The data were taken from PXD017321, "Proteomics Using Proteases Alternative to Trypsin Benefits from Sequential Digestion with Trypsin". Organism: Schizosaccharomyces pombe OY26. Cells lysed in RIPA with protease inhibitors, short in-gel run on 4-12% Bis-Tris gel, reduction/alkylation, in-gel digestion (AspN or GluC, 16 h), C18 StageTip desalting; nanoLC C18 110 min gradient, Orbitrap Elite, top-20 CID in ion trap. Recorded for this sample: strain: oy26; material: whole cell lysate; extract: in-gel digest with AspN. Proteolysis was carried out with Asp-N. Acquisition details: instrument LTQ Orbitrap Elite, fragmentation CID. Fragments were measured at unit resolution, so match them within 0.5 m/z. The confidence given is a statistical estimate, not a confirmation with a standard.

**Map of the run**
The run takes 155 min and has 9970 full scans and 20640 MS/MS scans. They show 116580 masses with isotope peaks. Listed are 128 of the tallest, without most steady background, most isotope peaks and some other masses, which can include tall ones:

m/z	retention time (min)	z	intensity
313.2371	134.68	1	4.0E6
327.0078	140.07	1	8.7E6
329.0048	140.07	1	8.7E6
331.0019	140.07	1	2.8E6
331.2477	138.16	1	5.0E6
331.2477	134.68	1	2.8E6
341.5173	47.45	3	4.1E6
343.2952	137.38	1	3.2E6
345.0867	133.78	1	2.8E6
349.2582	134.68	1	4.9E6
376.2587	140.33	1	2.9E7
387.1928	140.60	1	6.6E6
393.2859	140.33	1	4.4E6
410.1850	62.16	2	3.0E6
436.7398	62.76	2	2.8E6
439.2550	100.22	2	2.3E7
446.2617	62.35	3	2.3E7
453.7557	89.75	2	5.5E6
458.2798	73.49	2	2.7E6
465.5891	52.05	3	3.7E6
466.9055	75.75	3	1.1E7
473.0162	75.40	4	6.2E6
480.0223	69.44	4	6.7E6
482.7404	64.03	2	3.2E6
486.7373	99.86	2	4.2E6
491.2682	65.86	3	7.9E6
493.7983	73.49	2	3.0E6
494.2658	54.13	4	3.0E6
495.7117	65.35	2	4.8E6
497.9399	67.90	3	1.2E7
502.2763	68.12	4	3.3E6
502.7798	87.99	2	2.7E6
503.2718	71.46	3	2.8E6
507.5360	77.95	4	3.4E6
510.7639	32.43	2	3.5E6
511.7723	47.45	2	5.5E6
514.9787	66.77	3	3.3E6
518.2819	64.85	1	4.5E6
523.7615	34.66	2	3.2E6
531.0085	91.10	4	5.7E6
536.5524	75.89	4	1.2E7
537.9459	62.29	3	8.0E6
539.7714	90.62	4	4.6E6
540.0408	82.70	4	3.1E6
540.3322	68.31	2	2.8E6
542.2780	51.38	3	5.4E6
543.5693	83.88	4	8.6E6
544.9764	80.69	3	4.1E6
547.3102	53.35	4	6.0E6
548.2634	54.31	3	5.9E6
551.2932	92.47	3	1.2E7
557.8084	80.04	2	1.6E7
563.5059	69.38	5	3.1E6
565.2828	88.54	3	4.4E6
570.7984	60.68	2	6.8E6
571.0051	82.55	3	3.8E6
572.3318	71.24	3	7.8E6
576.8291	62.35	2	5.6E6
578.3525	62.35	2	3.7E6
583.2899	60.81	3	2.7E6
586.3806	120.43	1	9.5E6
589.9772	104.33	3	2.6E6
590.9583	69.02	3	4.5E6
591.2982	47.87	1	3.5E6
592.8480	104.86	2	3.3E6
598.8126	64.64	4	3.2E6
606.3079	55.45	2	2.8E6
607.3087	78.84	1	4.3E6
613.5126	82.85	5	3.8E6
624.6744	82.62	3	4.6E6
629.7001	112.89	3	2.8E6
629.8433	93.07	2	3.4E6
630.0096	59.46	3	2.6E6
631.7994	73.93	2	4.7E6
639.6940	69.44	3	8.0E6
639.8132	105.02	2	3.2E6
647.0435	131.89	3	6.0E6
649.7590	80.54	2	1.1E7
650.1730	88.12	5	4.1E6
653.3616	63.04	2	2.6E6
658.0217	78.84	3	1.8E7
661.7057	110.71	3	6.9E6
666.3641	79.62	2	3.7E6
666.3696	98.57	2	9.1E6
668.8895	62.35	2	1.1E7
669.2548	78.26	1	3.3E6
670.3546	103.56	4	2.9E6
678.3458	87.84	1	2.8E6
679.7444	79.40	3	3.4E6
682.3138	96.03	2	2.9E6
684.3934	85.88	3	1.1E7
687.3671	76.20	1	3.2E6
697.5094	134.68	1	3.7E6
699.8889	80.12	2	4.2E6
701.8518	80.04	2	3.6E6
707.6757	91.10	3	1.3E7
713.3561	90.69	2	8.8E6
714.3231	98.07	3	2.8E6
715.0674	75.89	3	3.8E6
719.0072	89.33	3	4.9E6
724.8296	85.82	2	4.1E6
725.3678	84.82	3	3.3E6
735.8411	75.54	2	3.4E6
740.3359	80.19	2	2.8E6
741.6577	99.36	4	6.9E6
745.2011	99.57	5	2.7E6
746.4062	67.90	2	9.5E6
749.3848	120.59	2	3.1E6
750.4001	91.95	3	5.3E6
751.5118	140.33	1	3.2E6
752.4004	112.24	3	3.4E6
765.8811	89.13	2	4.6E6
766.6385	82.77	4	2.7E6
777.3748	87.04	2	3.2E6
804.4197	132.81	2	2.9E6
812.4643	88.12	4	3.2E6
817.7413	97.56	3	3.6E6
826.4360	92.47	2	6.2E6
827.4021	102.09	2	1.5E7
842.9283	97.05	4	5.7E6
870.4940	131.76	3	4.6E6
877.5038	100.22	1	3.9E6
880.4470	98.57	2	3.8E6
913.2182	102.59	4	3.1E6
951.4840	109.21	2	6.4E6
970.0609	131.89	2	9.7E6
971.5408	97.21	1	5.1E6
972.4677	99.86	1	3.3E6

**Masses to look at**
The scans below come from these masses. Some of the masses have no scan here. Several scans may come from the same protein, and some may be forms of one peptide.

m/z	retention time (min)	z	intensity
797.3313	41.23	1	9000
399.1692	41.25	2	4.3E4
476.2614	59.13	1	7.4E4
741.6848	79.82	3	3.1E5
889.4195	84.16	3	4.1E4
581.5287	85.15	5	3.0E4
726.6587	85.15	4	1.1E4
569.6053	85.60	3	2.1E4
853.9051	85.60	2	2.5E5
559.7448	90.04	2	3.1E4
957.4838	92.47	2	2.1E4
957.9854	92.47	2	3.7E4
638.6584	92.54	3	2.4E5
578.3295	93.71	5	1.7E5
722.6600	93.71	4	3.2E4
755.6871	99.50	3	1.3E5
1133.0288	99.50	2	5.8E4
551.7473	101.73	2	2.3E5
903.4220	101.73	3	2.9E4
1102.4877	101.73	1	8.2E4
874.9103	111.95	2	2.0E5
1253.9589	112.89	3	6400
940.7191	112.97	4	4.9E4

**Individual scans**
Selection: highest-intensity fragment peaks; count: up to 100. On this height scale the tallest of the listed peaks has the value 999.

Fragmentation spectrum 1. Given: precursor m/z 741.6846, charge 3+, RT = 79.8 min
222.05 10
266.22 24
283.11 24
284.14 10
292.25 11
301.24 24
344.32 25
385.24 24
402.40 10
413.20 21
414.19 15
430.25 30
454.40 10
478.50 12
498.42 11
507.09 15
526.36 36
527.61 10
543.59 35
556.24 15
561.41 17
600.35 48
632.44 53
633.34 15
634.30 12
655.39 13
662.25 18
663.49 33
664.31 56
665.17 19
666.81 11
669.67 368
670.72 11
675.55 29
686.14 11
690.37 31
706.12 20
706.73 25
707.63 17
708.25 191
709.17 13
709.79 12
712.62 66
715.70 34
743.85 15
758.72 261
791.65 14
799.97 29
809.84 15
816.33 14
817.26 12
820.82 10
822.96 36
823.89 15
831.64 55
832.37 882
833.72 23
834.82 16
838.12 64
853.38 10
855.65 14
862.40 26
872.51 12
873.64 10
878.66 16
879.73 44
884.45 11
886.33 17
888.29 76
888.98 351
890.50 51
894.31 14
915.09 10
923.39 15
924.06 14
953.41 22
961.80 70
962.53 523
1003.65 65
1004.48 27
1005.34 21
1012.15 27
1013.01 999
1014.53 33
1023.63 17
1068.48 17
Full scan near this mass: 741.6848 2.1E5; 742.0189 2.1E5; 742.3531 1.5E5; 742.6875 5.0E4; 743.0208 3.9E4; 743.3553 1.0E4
Peptide call: AQTFLFTSESVGEGHPDKIC[Carbamidomethyl] [very strong]
Protein: S-adenosylmethionine synthase (sam1, O60198)
Peak assignments: b3-H2O+ 283.11, b3+ 301.24, y6++ 385.24, b4-H2O+ 430.25, y5+ 632.44, y5+ 13C 633.34, y12++ 664.31, b6+ or y13++ 708.25, y14++ 758.72, y15++ 832.37

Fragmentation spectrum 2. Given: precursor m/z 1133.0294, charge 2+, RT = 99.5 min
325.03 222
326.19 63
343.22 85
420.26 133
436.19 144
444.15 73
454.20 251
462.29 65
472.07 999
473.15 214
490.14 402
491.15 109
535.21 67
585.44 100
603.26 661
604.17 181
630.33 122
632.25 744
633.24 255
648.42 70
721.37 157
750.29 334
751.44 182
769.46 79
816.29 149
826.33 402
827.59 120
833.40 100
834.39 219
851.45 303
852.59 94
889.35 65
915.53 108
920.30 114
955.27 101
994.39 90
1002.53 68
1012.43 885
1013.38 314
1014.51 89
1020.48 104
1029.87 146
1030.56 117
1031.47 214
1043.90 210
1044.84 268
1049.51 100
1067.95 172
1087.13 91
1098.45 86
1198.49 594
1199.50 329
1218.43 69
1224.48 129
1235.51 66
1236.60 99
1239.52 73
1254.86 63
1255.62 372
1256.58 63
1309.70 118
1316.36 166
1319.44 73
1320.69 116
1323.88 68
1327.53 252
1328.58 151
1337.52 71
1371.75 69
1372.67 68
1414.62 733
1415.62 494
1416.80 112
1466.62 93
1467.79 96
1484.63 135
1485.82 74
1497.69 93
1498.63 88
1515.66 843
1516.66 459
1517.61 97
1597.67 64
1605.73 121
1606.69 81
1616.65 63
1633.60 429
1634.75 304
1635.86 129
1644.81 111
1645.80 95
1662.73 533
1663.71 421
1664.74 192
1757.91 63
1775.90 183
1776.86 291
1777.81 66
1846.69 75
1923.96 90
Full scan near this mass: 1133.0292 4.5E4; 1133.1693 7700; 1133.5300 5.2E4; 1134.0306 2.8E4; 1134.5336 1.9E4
Peptide call: [Acetyl]-AQTFLFTSESVGEGHPDKIC[Carbamidomethyl] [very strong]
Protein: S-adenosylmethionine synthase (sam1, O60198)
Peak assignments: b3-H2O+ 325.03, b3+ 343.22, y3+ 420.26, a4+ 462.29, b4-H2O+ 472.07, b4+ 490.14, b4+ 13C 491.15, y4+ 535.21, b5+ 603.26, b5+ 13C 604.17, y5+ 632.25, y5+ 13C 633.24, b6+ 750.29, b6+ 13C 751.44, y6+ 769.46, y7+ 826.33, b7-H2O+ 833.40, b7-NH3+ 834.39, b7+ 851.45, b7+ 13C 852.59, b8-H2O+ 920.30, y8+ 955.27, y9-H2O+ 994.39, y9+ 1012.43, y9+ 13C 1013.38, b9-H2O+ 1049.51, y11+ 1198.49, y11+ 13C 1199.50, b11-H2O+ 1235.51, b11-NH3+ 1236.60, y12+ 1327.53, y12+ 13C 1328.58, y13+ 1414.62, y13+ 13C 1415.62, y14+ 1515.66, y14+ 13C 1516.66, a15+ 1605.73, b15-NH3+ 1616.65, b15+ 1633.60, b15+ 13C 1634.75, y15+ 1662.73, y15+ 13C 1663.71, y16-H2O+ 1757.91, y16+ 1775.90

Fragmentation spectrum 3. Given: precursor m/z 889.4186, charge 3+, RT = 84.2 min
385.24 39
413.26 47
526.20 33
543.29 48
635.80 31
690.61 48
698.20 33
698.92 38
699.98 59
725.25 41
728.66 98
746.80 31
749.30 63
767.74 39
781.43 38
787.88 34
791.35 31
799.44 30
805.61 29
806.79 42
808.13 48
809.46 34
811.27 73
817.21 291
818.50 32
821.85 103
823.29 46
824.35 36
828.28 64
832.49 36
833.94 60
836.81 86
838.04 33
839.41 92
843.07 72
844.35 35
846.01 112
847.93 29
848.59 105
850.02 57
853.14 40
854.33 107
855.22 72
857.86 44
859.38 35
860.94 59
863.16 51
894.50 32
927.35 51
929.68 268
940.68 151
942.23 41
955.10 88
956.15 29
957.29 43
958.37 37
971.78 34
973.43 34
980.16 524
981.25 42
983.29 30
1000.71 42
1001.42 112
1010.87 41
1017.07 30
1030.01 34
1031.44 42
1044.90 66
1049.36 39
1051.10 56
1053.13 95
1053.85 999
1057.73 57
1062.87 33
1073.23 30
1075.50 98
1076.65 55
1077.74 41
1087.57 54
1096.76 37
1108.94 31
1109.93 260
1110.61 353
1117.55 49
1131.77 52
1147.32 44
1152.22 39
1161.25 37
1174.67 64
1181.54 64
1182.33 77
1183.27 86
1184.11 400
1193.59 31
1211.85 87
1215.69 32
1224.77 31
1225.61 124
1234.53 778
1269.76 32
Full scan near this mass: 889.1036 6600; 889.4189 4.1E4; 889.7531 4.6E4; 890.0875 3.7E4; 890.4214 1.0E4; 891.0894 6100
Relative to scan 1, this peptide measures about 443.20 Da heavier. Shifted by that mass, divided by the ion's charge: scan 1's y5+ to 1075.50 (y9+ here), y14++ to 980.16 (y18++ here), y15++ to 1053.85 (y19++ here).
Peptide call: AQTFLFTSESVGEGHPDKIC[Carbamidomethyl]DQIS [very strong]
Protein: S-adenosylmethionine synthase (sam1, O60198)
Peak assignments: y13++ 728.66, b7+ 809.46, y15++ 821.85, y17++ 929.68, y18++ 980.16, y19++ 1053.85, y9+ 1075.50, y9+ 13C 1076.65, y20++ 1109.93, y22++ 1234.53

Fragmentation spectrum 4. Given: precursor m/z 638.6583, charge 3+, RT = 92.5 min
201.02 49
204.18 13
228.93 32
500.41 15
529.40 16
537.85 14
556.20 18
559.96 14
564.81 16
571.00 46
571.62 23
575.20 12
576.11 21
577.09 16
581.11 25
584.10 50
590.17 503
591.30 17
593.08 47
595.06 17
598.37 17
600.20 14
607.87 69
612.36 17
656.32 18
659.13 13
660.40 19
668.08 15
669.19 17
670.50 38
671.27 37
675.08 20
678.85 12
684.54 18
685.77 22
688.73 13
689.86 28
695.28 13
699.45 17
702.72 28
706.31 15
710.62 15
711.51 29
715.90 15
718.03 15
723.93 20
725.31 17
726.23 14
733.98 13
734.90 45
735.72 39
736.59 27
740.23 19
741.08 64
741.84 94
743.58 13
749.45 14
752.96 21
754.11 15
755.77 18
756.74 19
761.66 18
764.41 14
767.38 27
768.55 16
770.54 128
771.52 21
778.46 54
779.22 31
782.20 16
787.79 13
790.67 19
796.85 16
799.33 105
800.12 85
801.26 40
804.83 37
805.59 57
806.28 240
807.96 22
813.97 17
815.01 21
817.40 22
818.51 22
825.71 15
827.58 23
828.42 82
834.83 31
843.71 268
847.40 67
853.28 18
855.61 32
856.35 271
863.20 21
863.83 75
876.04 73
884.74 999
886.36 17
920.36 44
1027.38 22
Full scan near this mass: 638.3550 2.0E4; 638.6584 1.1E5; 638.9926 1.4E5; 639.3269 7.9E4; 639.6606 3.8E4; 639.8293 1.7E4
Peptide call: DIAQGLHYEKALEELGAG [very strong]
Protein: S-adenosylmethionine synthase (sam1, O60198)
Peak assignments: y11++ or b16+++ 590.17, y15++ 807.96, y16++ 843.71, b15++ 856.35, b16++ 884.74, b9+ 1027.38

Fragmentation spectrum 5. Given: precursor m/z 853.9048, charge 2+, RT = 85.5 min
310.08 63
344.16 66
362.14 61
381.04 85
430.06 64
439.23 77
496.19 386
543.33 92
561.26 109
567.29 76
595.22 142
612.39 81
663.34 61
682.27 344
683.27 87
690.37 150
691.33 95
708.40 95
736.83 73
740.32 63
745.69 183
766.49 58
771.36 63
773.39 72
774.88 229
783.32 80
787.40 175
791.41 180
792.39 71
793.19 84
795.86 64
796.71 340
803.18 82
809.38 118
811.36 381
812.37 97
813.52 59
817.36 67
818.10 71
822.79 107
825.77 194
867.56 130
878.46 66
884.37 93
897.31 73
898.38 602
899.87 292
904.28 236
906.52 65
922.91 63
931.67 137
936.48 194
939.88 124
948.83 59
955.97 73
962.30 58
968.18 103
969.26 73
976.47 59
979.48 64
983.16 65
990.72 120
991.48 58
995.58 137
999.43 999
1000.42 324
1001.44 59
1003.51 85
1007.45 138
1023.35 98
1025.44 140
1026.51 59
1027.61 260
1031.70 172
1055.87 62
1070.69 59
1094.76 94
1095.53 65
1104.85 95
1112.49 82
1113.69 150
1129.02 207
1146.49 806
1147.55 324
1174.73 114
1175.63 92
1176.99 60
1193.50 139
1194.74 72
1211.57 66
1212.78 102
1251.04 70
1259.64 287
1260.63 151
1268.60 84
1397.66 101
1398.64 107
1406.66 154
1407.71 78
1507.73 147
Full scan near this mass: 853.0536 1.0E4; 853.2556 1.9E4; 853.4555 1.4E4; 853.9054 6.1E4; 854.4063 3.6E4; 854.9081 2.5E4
Peptide call: AQTFLFTSESVGEGHP [very strong]
Protein: S-adenosylmethionine synthase (sam1, O60198)
Peak assignments: y3+ 310.08, b4-H2O+ 430.06, y4+ 439.23, y5+ 496.19, b5-H2O+ 543.33, b5+ 561.26, y6+ 595.22, y7+ 682.27, y7+ 13C 683.27, b6-H2O+ 690.37, b6+ 708.40, b7-H2O+ 791.41, b15++ 796.71, b7+ 809.38, y8+ 811.36, y8+ 13C 812.37, b8-H2O+ 878.46, y9+ 898.38, y10+ 999.43, y10+ 13C 1000.42, b9-H2O+ 1007.45, b9+ 1025.44, b9+ 13C 1026.51, b10+ 1112.49, y11+ 1146.49, y11+ 13C 1147.55, b11-H2O+ 1193.50, b11+ 1211.57, y12+ 1259.64, y12+ 13C 1260.63, b12+ 1268.60, b13+ 1397.66, b13+ 13C 1398.64, y13+ 1406.66, y13+ 13C 1407.71, y14+ 1507.73

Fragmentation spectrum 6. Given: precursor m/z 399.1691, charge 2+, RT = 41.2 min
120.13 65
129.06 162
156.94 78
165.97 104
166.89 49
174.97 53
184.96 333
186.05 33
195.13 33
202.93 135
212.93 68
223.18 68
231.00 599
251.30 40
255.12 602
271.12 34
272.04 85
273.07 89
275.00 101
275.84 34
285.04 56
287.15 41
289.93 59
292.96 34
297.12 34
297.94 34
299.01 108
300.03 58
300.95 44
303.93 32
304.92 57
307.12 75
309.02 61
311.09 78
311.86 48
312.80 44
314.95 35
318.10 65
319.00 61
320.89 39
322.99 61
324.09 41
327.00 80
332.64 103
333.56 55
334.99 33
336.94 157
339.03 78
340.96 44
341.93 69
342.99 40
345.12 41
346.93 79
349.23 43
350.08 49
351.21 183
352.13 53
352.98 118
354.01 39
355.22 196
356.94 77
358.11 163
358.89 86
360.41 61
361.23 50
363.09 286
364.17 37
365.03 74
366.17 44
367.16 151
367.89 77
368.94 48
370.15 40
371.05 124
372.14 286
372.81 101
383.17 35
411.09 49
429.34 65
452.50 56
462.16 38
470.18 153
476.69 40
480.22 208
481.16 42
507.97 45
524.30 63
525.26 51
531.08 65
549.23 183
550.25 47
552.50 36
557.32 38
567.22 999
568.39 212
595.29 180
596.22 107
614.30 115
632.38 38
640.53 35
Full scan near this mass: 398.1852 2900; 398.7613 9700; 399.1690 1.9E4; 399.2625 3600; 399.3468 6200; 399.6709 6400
Peptide call: DDSEKGF [very strong]
Protein: S-adenosylmethionine synthase (sam1, O60198)
Peak assignments: immonium F 120.13, y1+ 165.97, a2+ 202.93, b2+ 231.00, b3+ 318.10, y3+ 351.21, y3+ 13C 352.13, y4-H2O+ 462.16, y4+ 480.22, y4+ 13C 481.16, y5-H2O+ 549.23, y5+ 567.22, y5+ 13C 568.39

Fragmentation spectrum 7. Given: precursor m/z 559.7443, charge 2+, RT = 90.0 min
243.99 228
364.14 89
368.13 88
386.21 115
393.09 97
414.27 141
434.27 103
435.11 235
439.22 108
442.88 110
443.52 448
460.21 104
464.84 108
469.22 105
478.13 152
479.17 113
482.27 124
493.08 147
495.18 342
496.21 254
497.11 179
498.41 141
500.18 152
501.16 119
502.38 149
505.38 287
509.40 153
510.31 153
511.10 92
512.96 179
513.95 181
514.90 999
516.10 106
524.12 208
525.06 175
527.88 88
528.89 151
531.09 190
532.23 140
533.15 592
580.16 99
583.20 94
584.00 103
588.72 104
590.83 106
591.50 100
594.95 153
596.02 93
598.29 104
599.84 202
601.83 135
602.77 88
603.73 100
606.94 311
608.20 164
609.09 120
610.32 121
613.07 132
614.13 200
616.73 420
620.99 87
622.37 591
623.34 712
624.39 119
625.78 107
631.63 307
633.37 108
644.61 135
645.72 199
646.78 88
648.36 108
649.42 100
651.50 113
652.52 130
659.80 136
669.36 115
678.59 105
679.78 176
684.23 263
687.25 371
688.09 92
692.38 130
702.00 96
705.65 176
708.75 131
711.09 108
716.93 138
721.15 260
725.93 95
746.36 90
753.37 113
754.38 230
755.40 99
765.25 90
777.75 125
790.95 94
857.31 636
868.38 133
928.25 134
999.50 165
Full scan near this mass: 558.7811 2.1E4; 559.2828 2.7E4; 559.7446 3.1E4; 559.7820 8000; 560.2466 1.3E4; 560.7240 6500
Peptide call: DQGIM[Oxidation]FGYAT [strong]
Protein: S-adenosylmethionine synthase (sam1, O60198)
Peak assignments: b2+ 243.99, a4+ 386.21, b4+ 414.27, b7+ 765.25, b8+ 928.25, b9+ 999.50

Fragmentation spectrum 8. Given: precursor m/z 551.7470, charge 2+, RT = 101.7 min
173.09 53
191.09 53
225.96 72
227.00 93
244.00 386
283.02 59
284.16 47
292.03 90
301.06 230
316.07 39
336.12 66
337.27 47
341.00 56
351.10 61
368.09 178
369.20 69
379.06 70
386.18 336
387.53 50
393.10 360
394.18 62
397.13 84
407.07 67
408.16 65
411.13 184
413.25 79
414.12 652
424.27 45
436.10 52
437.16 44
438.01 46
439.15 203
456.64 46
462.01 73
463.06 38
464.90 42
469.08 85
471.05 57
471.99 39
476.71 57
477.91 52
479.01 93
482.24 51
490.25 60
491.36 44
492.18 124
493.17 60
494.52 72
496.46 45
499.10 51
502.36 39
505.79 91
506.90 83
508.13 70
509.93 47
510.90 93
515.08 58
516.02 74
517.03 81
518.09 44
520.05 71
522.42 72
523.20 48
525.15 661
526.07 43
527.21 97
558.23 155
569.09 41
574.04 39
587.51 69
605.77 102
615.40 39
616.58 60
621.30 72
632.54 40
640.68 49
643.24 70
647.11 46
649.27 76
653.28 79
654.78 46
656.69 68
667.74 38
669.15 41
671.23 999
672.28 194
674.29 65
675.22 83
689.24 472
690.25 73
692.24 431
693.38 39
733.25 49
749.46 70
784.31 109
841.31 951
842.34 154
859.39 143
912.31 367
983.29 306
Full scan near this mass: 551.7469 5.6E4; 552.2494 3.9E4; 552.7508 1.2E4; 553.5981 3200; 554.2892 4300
Compared with scan 7, this peptide measures about 15.99 Da lighter. Shared peaks include that scan's b2+ and b4+. Shifted by that mass: scan 7's b8+ to 912.31, b9+ to 983.29.
Peptide call: DQGIMFGYAT [very strong]
Protein: S-adenosylmethionine synthase (sam1, O60198)
Peak assignments: y2+ 191.09, b2-H2O+ 225.96, b2-NH3+ 227.00, b2+ 244.00, b3-H2O+ 283.02, b3+ 301.06, y3-H2O+ 336.12, a4+ 386.18, y4-H2O+ 393.10, y4-H2O+ 13C 394.18, b4-NH3+ 397.13, y4+ 411.13, b4+ 414.12, b5-H2O+ 527.21, y5+ 558.23, b6-H2O+ 674.29, b6-NH3+ 675.22, y6+ 689.24, y6+ 13C 690.25, b6+ 692.24, b6+ 13C 693.38, y7-H2O+ 784.31, y8+ 859.39, b8+ 912.31, b9+ 983.29

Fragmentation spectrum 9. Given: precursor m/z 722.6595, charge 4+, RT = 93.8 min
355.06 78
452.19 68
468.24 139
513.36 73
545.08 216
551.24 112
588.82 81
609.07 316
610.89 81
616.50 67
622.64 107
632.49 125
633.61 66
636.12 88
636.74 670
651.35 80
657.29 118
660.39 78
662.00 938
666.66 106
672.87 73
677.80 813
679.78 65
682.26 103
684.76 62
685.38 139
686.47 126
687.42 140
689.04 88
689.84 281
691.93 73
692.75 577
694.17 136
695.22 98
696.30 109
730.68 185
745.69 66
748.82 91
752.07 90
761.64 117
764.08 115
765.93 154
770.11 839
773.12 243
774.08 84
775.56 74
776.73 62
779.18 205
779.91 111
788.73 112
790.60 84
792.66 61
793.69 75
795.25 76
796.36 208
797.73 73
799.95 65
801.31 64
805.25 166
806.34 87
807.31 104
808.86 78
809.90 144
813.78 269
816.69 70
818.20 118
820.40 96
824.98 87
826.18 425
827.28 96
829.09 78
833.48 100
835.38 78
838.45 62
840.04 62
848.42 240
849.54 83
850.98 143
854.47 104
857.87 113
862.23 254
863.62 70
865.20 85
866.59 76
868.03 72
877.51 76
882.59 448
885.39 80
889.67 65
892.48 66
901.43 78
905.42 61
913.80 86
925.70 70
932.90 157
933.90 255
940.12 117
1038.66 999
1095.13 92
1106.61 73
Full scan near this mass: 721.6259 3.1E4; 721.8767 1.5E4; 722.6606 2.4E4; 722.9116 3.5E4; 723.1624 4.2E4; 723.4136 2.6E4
Peptide call: DETPEKLPLTILLAHKLNAAMSVARR [very strong]
Protein: S-adenosylmethionine synthase (sam1, O60198)
Peak assignments: y11++ 609.07, b6-H2O+ 682.26, y19+++ 692.75, y15++ 826.18, y16++ 882.59, b8-H2O+ 892.48, b10-H2O+ 1106.61

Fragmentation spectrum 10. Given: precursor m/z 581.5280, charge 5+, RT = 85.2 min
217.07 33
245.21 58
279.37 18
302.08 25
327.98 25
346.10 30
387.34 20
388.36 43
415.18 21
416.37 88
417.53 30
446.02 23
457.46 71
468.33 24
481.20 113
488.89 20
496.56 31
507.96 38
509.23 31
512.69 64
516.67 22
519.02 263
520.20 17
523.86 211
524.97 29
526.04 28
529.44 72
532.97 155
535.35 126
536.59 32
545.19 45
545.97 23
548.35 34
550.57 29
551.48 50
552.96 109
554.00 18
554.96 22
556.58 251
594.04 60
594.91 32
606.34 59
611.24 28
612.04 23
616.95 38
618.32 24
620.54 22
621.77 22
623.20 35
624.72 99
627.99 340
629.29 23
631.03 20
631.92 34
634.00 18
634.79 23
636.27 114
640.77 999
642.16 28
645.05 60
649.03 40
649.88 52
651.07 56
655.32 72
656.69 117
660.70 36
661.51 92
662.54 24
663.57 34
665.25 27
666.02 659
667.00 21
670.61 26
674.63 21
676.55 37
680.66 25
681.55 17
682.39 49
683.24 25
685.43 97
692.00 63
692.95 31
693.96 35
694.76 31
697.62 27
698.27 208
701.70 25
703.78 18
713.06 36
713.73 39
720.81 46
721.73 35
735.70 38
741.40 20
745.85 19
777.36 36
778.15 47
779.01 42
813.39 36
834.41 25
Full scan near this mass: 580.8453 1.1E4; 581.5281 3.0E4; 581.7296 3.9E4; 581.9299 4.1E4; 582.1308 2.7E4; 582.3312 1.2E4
Peptide call: DETPEKLPLTILLAHKLNAAM[Oxidation]SVARR [very strong]
Protein: S-adenosylmethionine synthase (sam1, O60198)
Peak assignments: b3+ 346.10, y13+++ 481.20, y14+++ 519.02, y10++ 552.96, y15+++ 556.58, y17+++ 627.99, y12++ 685.43, b7+ 813.39

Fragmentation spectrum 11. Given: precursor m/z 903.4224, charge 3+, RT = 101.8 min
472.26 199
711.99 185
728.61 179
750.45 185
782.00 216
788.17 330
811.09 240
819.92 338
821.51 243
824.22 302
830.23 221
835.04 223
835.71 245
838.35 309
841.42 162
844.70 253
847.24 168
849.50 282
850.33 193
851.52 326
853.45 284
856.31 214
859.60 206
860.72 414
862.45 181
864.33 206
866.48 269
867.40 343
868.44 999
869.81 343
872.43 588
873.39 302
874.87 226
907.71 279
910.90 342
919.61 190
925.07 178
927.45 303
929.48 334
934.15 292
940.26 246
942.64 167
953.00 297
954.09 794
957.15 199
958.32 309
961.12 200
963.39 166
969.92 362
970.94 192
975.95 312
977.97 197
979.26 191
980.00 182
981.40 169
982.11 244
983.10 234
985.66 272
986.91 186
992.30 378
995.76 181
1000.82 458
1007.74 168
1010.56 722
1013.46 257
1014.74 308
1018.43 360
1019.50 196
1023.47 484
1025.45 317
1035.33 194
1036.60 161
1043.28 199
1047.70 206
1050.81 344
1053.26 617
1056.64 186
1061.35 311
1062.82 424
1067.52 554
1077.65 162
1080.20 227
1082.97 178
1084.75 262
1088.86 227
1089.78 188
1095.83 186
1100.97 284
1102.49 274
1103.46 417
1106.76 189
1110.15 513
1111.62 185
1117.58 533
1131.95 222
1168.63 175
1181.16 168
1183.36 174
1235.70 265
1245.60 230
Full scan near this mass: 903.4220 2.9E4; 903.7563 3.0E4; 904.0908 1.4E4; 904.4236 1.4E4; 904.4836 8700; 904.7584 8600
Relative to scan 3, the neutral mass is about 42.01 Da heavier. The peaks in common include scan 3's y13++, y15++, y17++, y18++ and y20++. Shifted by that mass: that scan's b7+ to 851.52.
Peptide call: [Acetyl]-AQTFLFTSESVGEGHPDKIC[Carbamidomethyl]DQIS [strong]
Protein: S-adenosylmethionine synthase (sam1, O60198)
Peak assignments: b4-H2O+ 472.26, y13++ 728.61, b6+ 750.45, y15++ 821.51, b7+ 851.52, y17++ 929.48, y18++ 980.00, b9+ 1067.52, y20++ 1110.15, b22++ 1245.60

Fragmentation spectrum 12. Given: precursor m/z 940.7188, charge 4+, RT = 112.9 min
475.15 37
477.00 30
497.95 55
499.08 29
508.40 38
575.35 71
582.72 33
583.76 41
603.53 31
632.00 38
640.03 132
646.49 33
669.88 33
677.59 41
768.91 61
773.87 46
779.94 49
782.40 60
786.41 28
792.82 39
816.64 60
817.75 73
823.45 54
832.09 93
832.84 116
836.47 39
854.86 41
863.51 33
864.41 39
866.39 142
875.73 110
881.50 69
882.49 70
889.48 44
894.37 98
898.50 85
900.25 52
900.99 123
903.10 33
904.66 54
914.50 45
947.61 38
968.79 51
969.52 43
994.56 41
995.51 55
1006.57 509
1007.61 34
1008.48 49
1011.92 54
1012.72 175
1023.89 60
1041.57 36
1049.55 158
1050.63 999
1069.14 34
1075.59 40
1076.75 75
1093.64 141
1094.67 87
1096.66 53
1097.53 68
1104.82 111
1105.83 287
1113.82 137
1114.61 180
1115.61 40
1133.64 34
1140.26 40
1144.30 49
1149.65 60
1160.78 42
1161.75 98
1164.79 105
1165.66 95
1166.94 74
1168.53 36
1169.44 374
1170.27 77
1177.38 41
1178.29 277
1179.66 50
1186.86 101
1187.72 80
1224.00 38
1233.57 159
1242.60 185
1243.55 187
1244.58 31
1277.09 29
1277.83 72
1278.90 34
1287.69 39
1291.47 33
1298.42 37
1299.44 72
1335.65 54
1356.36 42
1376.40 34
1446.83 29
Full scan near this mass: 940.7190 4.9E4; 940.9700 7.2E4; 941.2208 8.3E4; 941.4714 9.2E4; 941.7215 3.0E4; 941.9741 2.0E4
Peptide call: DYKTC[Carbamidomethyl]NVLVAIEQQSPDIAQGLHYEKALEELGAG [very strong]
Protein: S-adenosylmethionine synthase (sam1, O60198)
Peak assignments: y6+ 575.35, b6+ 782.40, b14++ 832.09, y24+++ or b15-H2O++ 866.39, b15++ 875.73, b7+ 881.50, b8+ 994.56, y20++ 1049.55, b9+ 1093.64, b9+ 13C 1094.67, b29+++ 1105.83, y21++ 1113.82, b10+ 1164.79, b10+ 13C 1165.66, y11+ 1179.66, y23-NH3++ or y23-H2O++ 1233.57, y23++ 1242.60

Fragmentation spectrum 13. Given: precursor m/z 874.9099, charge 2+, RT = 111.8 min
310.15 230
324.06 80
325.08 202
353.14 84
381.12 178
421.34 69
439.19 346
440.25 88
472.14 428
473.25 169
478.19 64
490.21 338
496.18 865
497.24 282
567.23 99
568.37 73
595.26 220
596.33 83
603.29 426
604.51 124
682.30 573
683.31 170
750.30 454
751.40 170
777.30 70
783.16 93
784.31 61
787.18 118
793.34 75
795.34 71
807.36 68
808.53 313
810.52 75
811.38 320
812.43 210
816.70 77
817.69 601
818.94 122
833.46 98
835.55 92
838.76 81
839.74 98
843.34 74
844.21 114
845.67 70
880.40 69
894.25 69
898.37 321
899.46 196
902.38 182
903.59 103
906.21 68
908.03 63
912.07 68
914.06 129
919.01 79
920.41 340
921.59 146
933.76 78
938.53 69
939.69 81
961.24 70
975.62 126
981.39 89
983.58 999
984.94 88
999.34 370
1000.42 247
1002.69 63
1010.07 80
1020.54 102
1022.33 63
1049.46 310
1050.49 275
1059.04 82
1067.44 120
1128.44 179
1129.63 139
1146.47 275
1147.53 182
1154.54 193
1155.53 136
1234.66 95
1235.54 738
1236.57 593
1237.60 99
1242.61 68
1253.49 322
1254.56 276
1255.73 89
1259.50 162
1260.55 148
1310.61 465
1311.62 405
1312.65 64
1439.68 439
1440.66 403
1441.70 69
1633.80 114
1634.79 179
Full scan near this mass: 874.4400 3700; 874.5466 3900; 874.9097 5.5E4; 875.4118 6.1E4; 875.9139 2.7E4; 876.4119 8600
Compared with scan 5, the neutral mass is about 42.01 Da heavier. The peaks in common include that scan's y5+, y6+, y7+, y8+, y9+, y10+, y11+ and y12+. Shifted by that mass: that scan's b5+ to 603.29, b6+ to 750.30, b9+ to 1067.44, b10+ to 1154.54, b11+ to 1253.49.
Peptide call: [Acetyl]-AQTFLFTSESVGEGHP [very strong]
Protein: S-adenosylmethionine synthase (sam1, O60198)
Peak assignments: y3+ 310.15, b3-H2O+ 325.08, y4+ 439.19, y4+ 13C 440.25, b4-H2O+ 472.14, y5-H2O+ 478.19, b4+ 490.21, y5+ 496.18, y5+ 13C 497.24, y6+ 595.26, y6+ 13C 596.33, b5+ 603.29, y7+ 682.30, y7+ 13C 683.31, b6+ 750.30, b6+ 13C 751.40, y8-H2O+ 793.34, y8+ 811.38, y8+ 13C 812.43, b7-H2O+ 833.46, y9-H2O+ 880.40, y9+ 898.37, y9+ 13C 899.46, b8-H2O+ 920.41, b8-H2O+ 13C 921.59, b8+ 938.53, y10-H2O+ 981.39, y10+ 999.34, y10+ 13C 1000.42, b9-H2O+ 1049.46, b9+ 1067.44, y11-H2O+ 1128.44, y11-H2O+ 13C 1129.63, y11+ 1146.47, y11+ 13C 1147.53, b10+ 1154.54, b10+ 13C 1155.53, b11-H2O+ 1235.54, b11-H2O+ 13C 1236.57, b11+ 1253.49, b11+ 13C 1254.56, y12+ 1259.50, y12+ 13C 1260.55, b12+ 1310.61, b12+ 13C 1311.62, b13+ 1439.68, b13+ 13C 1440.66, b15+ 1633.80

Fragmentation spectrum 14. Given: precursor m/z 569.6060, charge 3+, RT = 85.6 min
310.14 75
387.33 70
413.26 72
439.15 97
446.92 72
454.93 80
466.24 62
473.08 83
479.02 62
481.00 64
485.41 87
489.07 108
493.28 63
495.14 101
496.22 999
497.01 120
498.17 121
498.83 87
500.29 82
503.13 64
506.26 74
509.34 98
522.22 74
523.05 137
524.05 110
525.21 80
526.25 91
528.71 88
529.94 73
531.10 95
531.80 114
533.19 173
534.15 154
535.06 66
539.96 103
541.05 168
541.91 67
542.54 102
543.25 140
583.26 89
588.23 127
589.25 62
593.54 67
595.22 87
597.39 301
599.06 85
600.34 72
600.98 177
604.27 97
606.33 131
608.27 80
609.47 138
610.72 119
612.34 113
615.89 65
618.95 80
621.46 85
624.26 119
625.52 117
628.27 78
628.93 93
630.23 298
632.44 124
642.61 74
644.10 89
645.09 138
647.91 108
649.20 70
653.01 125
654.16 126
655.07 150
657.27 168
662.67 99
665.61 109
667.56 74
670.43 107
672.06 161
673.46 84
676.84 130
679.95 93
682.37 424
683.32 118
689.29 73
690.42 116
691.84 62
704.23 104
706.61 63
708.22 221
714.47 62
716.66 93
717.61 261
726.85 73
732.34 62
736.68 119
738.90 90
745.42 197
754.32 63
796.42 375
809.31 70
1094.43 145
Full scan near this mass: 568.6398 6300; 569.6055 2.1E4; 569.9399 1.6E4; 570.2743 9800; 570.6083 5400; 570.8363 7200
The same neutral mass as scan 5, at another charge and at about the same time. The peaks in common include that scan's b15++, y3+, y4+, y5+, y6+ and y7+.
Peptide call: AQTFLFTSESVGEGHP [very strong]
Protein: S-adenosylmethionine synthase (sam1, O60198)
Peak assignments: y3+ 310.14, y4+ 439.15, y5+ 496.22, y10++ 500.29, y6+ 595.22, b11-H2O++ 597.39, b11++ 606.33, y12++ 630.23, y7+ 682.37, y7+ 13C 683.32, b6-H2O+ or b13-H2O++ 690.42, y14++ 754.32, b15++ 796.42

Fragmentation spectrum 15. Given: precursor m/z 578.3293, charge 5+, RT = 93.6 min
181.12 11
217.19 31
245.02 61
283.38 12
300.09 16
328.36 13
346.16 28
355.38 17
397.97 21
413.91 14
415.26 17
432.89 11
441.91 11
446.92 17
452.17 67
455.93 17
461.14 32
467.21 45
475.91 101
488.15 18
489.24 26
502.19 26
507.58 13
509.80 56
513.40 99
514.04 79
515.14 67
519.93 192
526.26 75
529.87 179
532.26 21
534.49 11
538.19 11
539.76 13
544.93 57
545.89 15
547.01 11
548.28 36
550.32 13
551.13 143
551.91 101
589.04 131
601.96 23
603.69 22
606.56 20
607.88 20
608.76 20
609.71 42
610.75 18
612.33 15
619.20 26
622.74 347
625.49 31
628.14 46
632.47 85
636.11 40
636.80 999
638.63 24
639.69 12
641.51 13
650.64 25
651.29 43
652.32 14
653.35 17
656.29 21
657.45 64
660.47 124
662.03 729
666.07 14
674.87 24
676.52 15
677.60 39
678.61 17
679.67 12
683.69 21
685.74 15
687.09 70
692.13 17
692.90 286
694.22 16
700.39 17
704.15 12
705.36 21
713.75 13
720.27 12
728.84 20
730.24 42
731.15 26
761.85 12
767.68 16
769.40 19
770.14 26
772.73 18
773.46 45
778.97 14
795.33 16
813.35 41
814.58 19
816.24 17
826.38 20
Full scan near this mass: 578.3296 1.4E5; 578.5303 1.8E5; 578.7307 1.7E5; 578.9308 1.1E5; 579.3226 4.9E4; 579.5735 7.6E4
Relative to scan 10, this peptide measures about 15.99 Da lighter. The peaks in common include scan 10's b3+ and b7+. Moved by the same mass, divided by the ion's charge: that scan's y13+++ to 475.91, y14+++ to 513.40, y15+++ to 551.13, y17+++ to 622.74.
Peptide call: DETPEKLPLTILLAHKLNAAMSVARR [very strong]
Protein: S-adenosylmethionine synthase (sam1, O60198)
Peak assignments: b2+ 245.02, b3+ 346.16, y13+++ 475.91, y14+++ 513.40, y15+++ 551.13, y16+++ 589.04, y17+++ 622.74, y18+++ 660.47, y19+++ 692.90, b7+ 813.35

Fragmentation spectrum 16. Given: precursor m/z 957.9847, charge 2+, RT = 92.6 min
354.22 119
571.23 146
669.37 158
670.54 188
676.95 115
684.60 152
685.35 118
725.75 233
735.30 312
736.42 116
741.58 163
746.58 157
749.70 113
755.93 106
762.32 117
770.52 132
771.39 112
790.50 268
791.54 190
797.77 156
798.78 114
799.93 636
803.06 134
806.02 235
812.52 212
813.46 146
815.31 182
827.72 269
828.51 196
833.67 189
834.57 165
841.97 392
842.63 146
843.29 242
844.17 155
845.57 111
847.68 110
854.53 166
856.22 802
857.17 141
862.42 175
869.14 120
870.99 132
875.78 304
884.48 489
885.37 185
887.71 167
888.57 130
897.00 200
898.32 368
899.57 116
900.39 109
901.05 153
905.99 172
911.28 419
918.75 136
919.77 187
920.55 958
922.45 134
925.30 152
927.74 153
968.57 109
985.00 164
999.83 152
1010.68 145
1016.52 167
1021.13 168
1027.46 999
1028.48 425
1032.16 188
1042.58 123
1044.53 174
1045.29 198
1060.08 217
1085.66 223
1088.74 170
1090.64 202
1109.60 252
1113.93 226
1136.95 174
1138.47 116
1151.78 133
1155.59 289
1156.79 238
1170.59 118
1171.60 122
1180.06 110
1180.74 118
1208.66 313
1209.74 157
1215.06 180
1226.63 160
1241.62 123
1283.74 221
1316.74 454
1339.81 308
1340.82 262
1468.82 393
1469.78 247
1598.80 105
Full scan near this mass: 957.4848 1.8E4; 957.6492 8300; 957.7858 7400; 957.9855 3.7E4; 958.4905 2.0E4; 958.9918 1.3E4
Peptide call: DIAQGLHYEKALEELGAG via the M+1 peak [very strong]
Protein: S-adenosylmethionine synthase (sam1, O60198)
Peak assignments: b7+ 735.30, b7+ 13C 736.42, b15++ 856.22, b16++ 884.48, b8+ 898.32, y10+ 1016.52, b9+ 1027.46, b9+ 13C 1028.48, b10-NH3+ 1138.47, b10+ 1155.59, b11-H2O+ 1208.66, b11-H2O+ 13C 1209.74, b11+ 1226.63, y12+ 1316.74, b12+ 1339.81, b12+ 13C 1340.82, b13+ 1468.82, b13+ 13C 1469.78

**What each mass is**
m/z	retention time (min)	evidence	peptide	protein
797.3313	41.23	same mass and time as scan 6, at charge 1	DDSEKGF	sam1
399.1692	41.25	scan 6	DDSEKGF	sam1
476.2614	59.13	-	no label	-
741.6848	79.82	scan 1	AQTFLFTSESVGEGHPDKIC[Carbamidomethyl]	sam1
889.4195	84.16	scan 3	AQTFLFTSESVGEGHPDKIC[Carbamidomethyl]DQIS	sam1
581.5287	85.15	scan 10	DETPEKLPLTILLAHKLNAAM[Oxidation]SVARR	sam1
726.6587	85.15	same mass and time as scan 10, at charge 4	DETPEKLPLTILLAHKLNAAM[Oxidation]SVARR	sam1
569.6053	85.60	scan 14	AQTFLFTSESVGEGHP	sam1
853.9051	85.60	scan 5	AQTFLFTSESVGEGHP	sam1
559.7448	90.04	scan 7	DQGIM[Oxidation]FGYAT	sam1
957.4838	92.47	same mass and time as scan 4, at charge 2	DIAQGLHYEKALEELGAG	sam1
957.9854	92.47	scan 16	DIAQGLHYEKALEELGAG via the M+1 peak	sam1
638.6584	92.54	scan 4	DIAQGLHYEKALEELGAG	sam1
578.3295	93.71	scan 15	DETPEKLPLTILLAHKLNAAMSVARR	sam1
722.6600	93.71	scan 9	DETPEKLPLTILLAHKLNAAMSVARR	sam1
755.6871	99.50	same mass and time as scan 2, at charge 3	[Acetyl]-AQTFLFTSESVGEGHPDKIC[Carbamidomethyl]	sam1
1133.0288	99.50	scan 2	[Acetyl]-AQTFLFTSESVGEGHPDKIC[Carbamidomethyl]	sam1
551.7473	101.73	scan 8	DQGIMFGYAT	sam1
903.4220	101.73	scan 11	[Acetyl]-AQTFLFTSESVGEGHPDKIC[Carbamidomethyl]DQIS	sam1
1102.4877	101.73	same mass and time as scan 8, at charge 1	DQGIMFGYAT	sam1
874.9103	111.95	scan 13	[Acetyl]-AQTFLFTSESVGEGHP	sam1
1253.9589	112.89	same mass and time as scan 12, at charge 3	DYKTC[Carbamidomethyl]NVLVAIEQQSPDIAQGLHYEKALEELGAG	sam1
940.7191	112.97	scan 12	DYKTC[Carbamidomethyl]NVLVAIEQQSPDIAQGLHYEKALEELGAG	sam1

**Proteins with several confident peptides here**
- Scans 1, 2, 3, 4, 5, 6, 7, 8, 9, 10, 11, 12, 13, 14, 15 and 16: 8 peptides of S-adenosylmethionine synthase (sam1, O60198). These scans cover residues 2-25 and 80-156 of its 382 residues.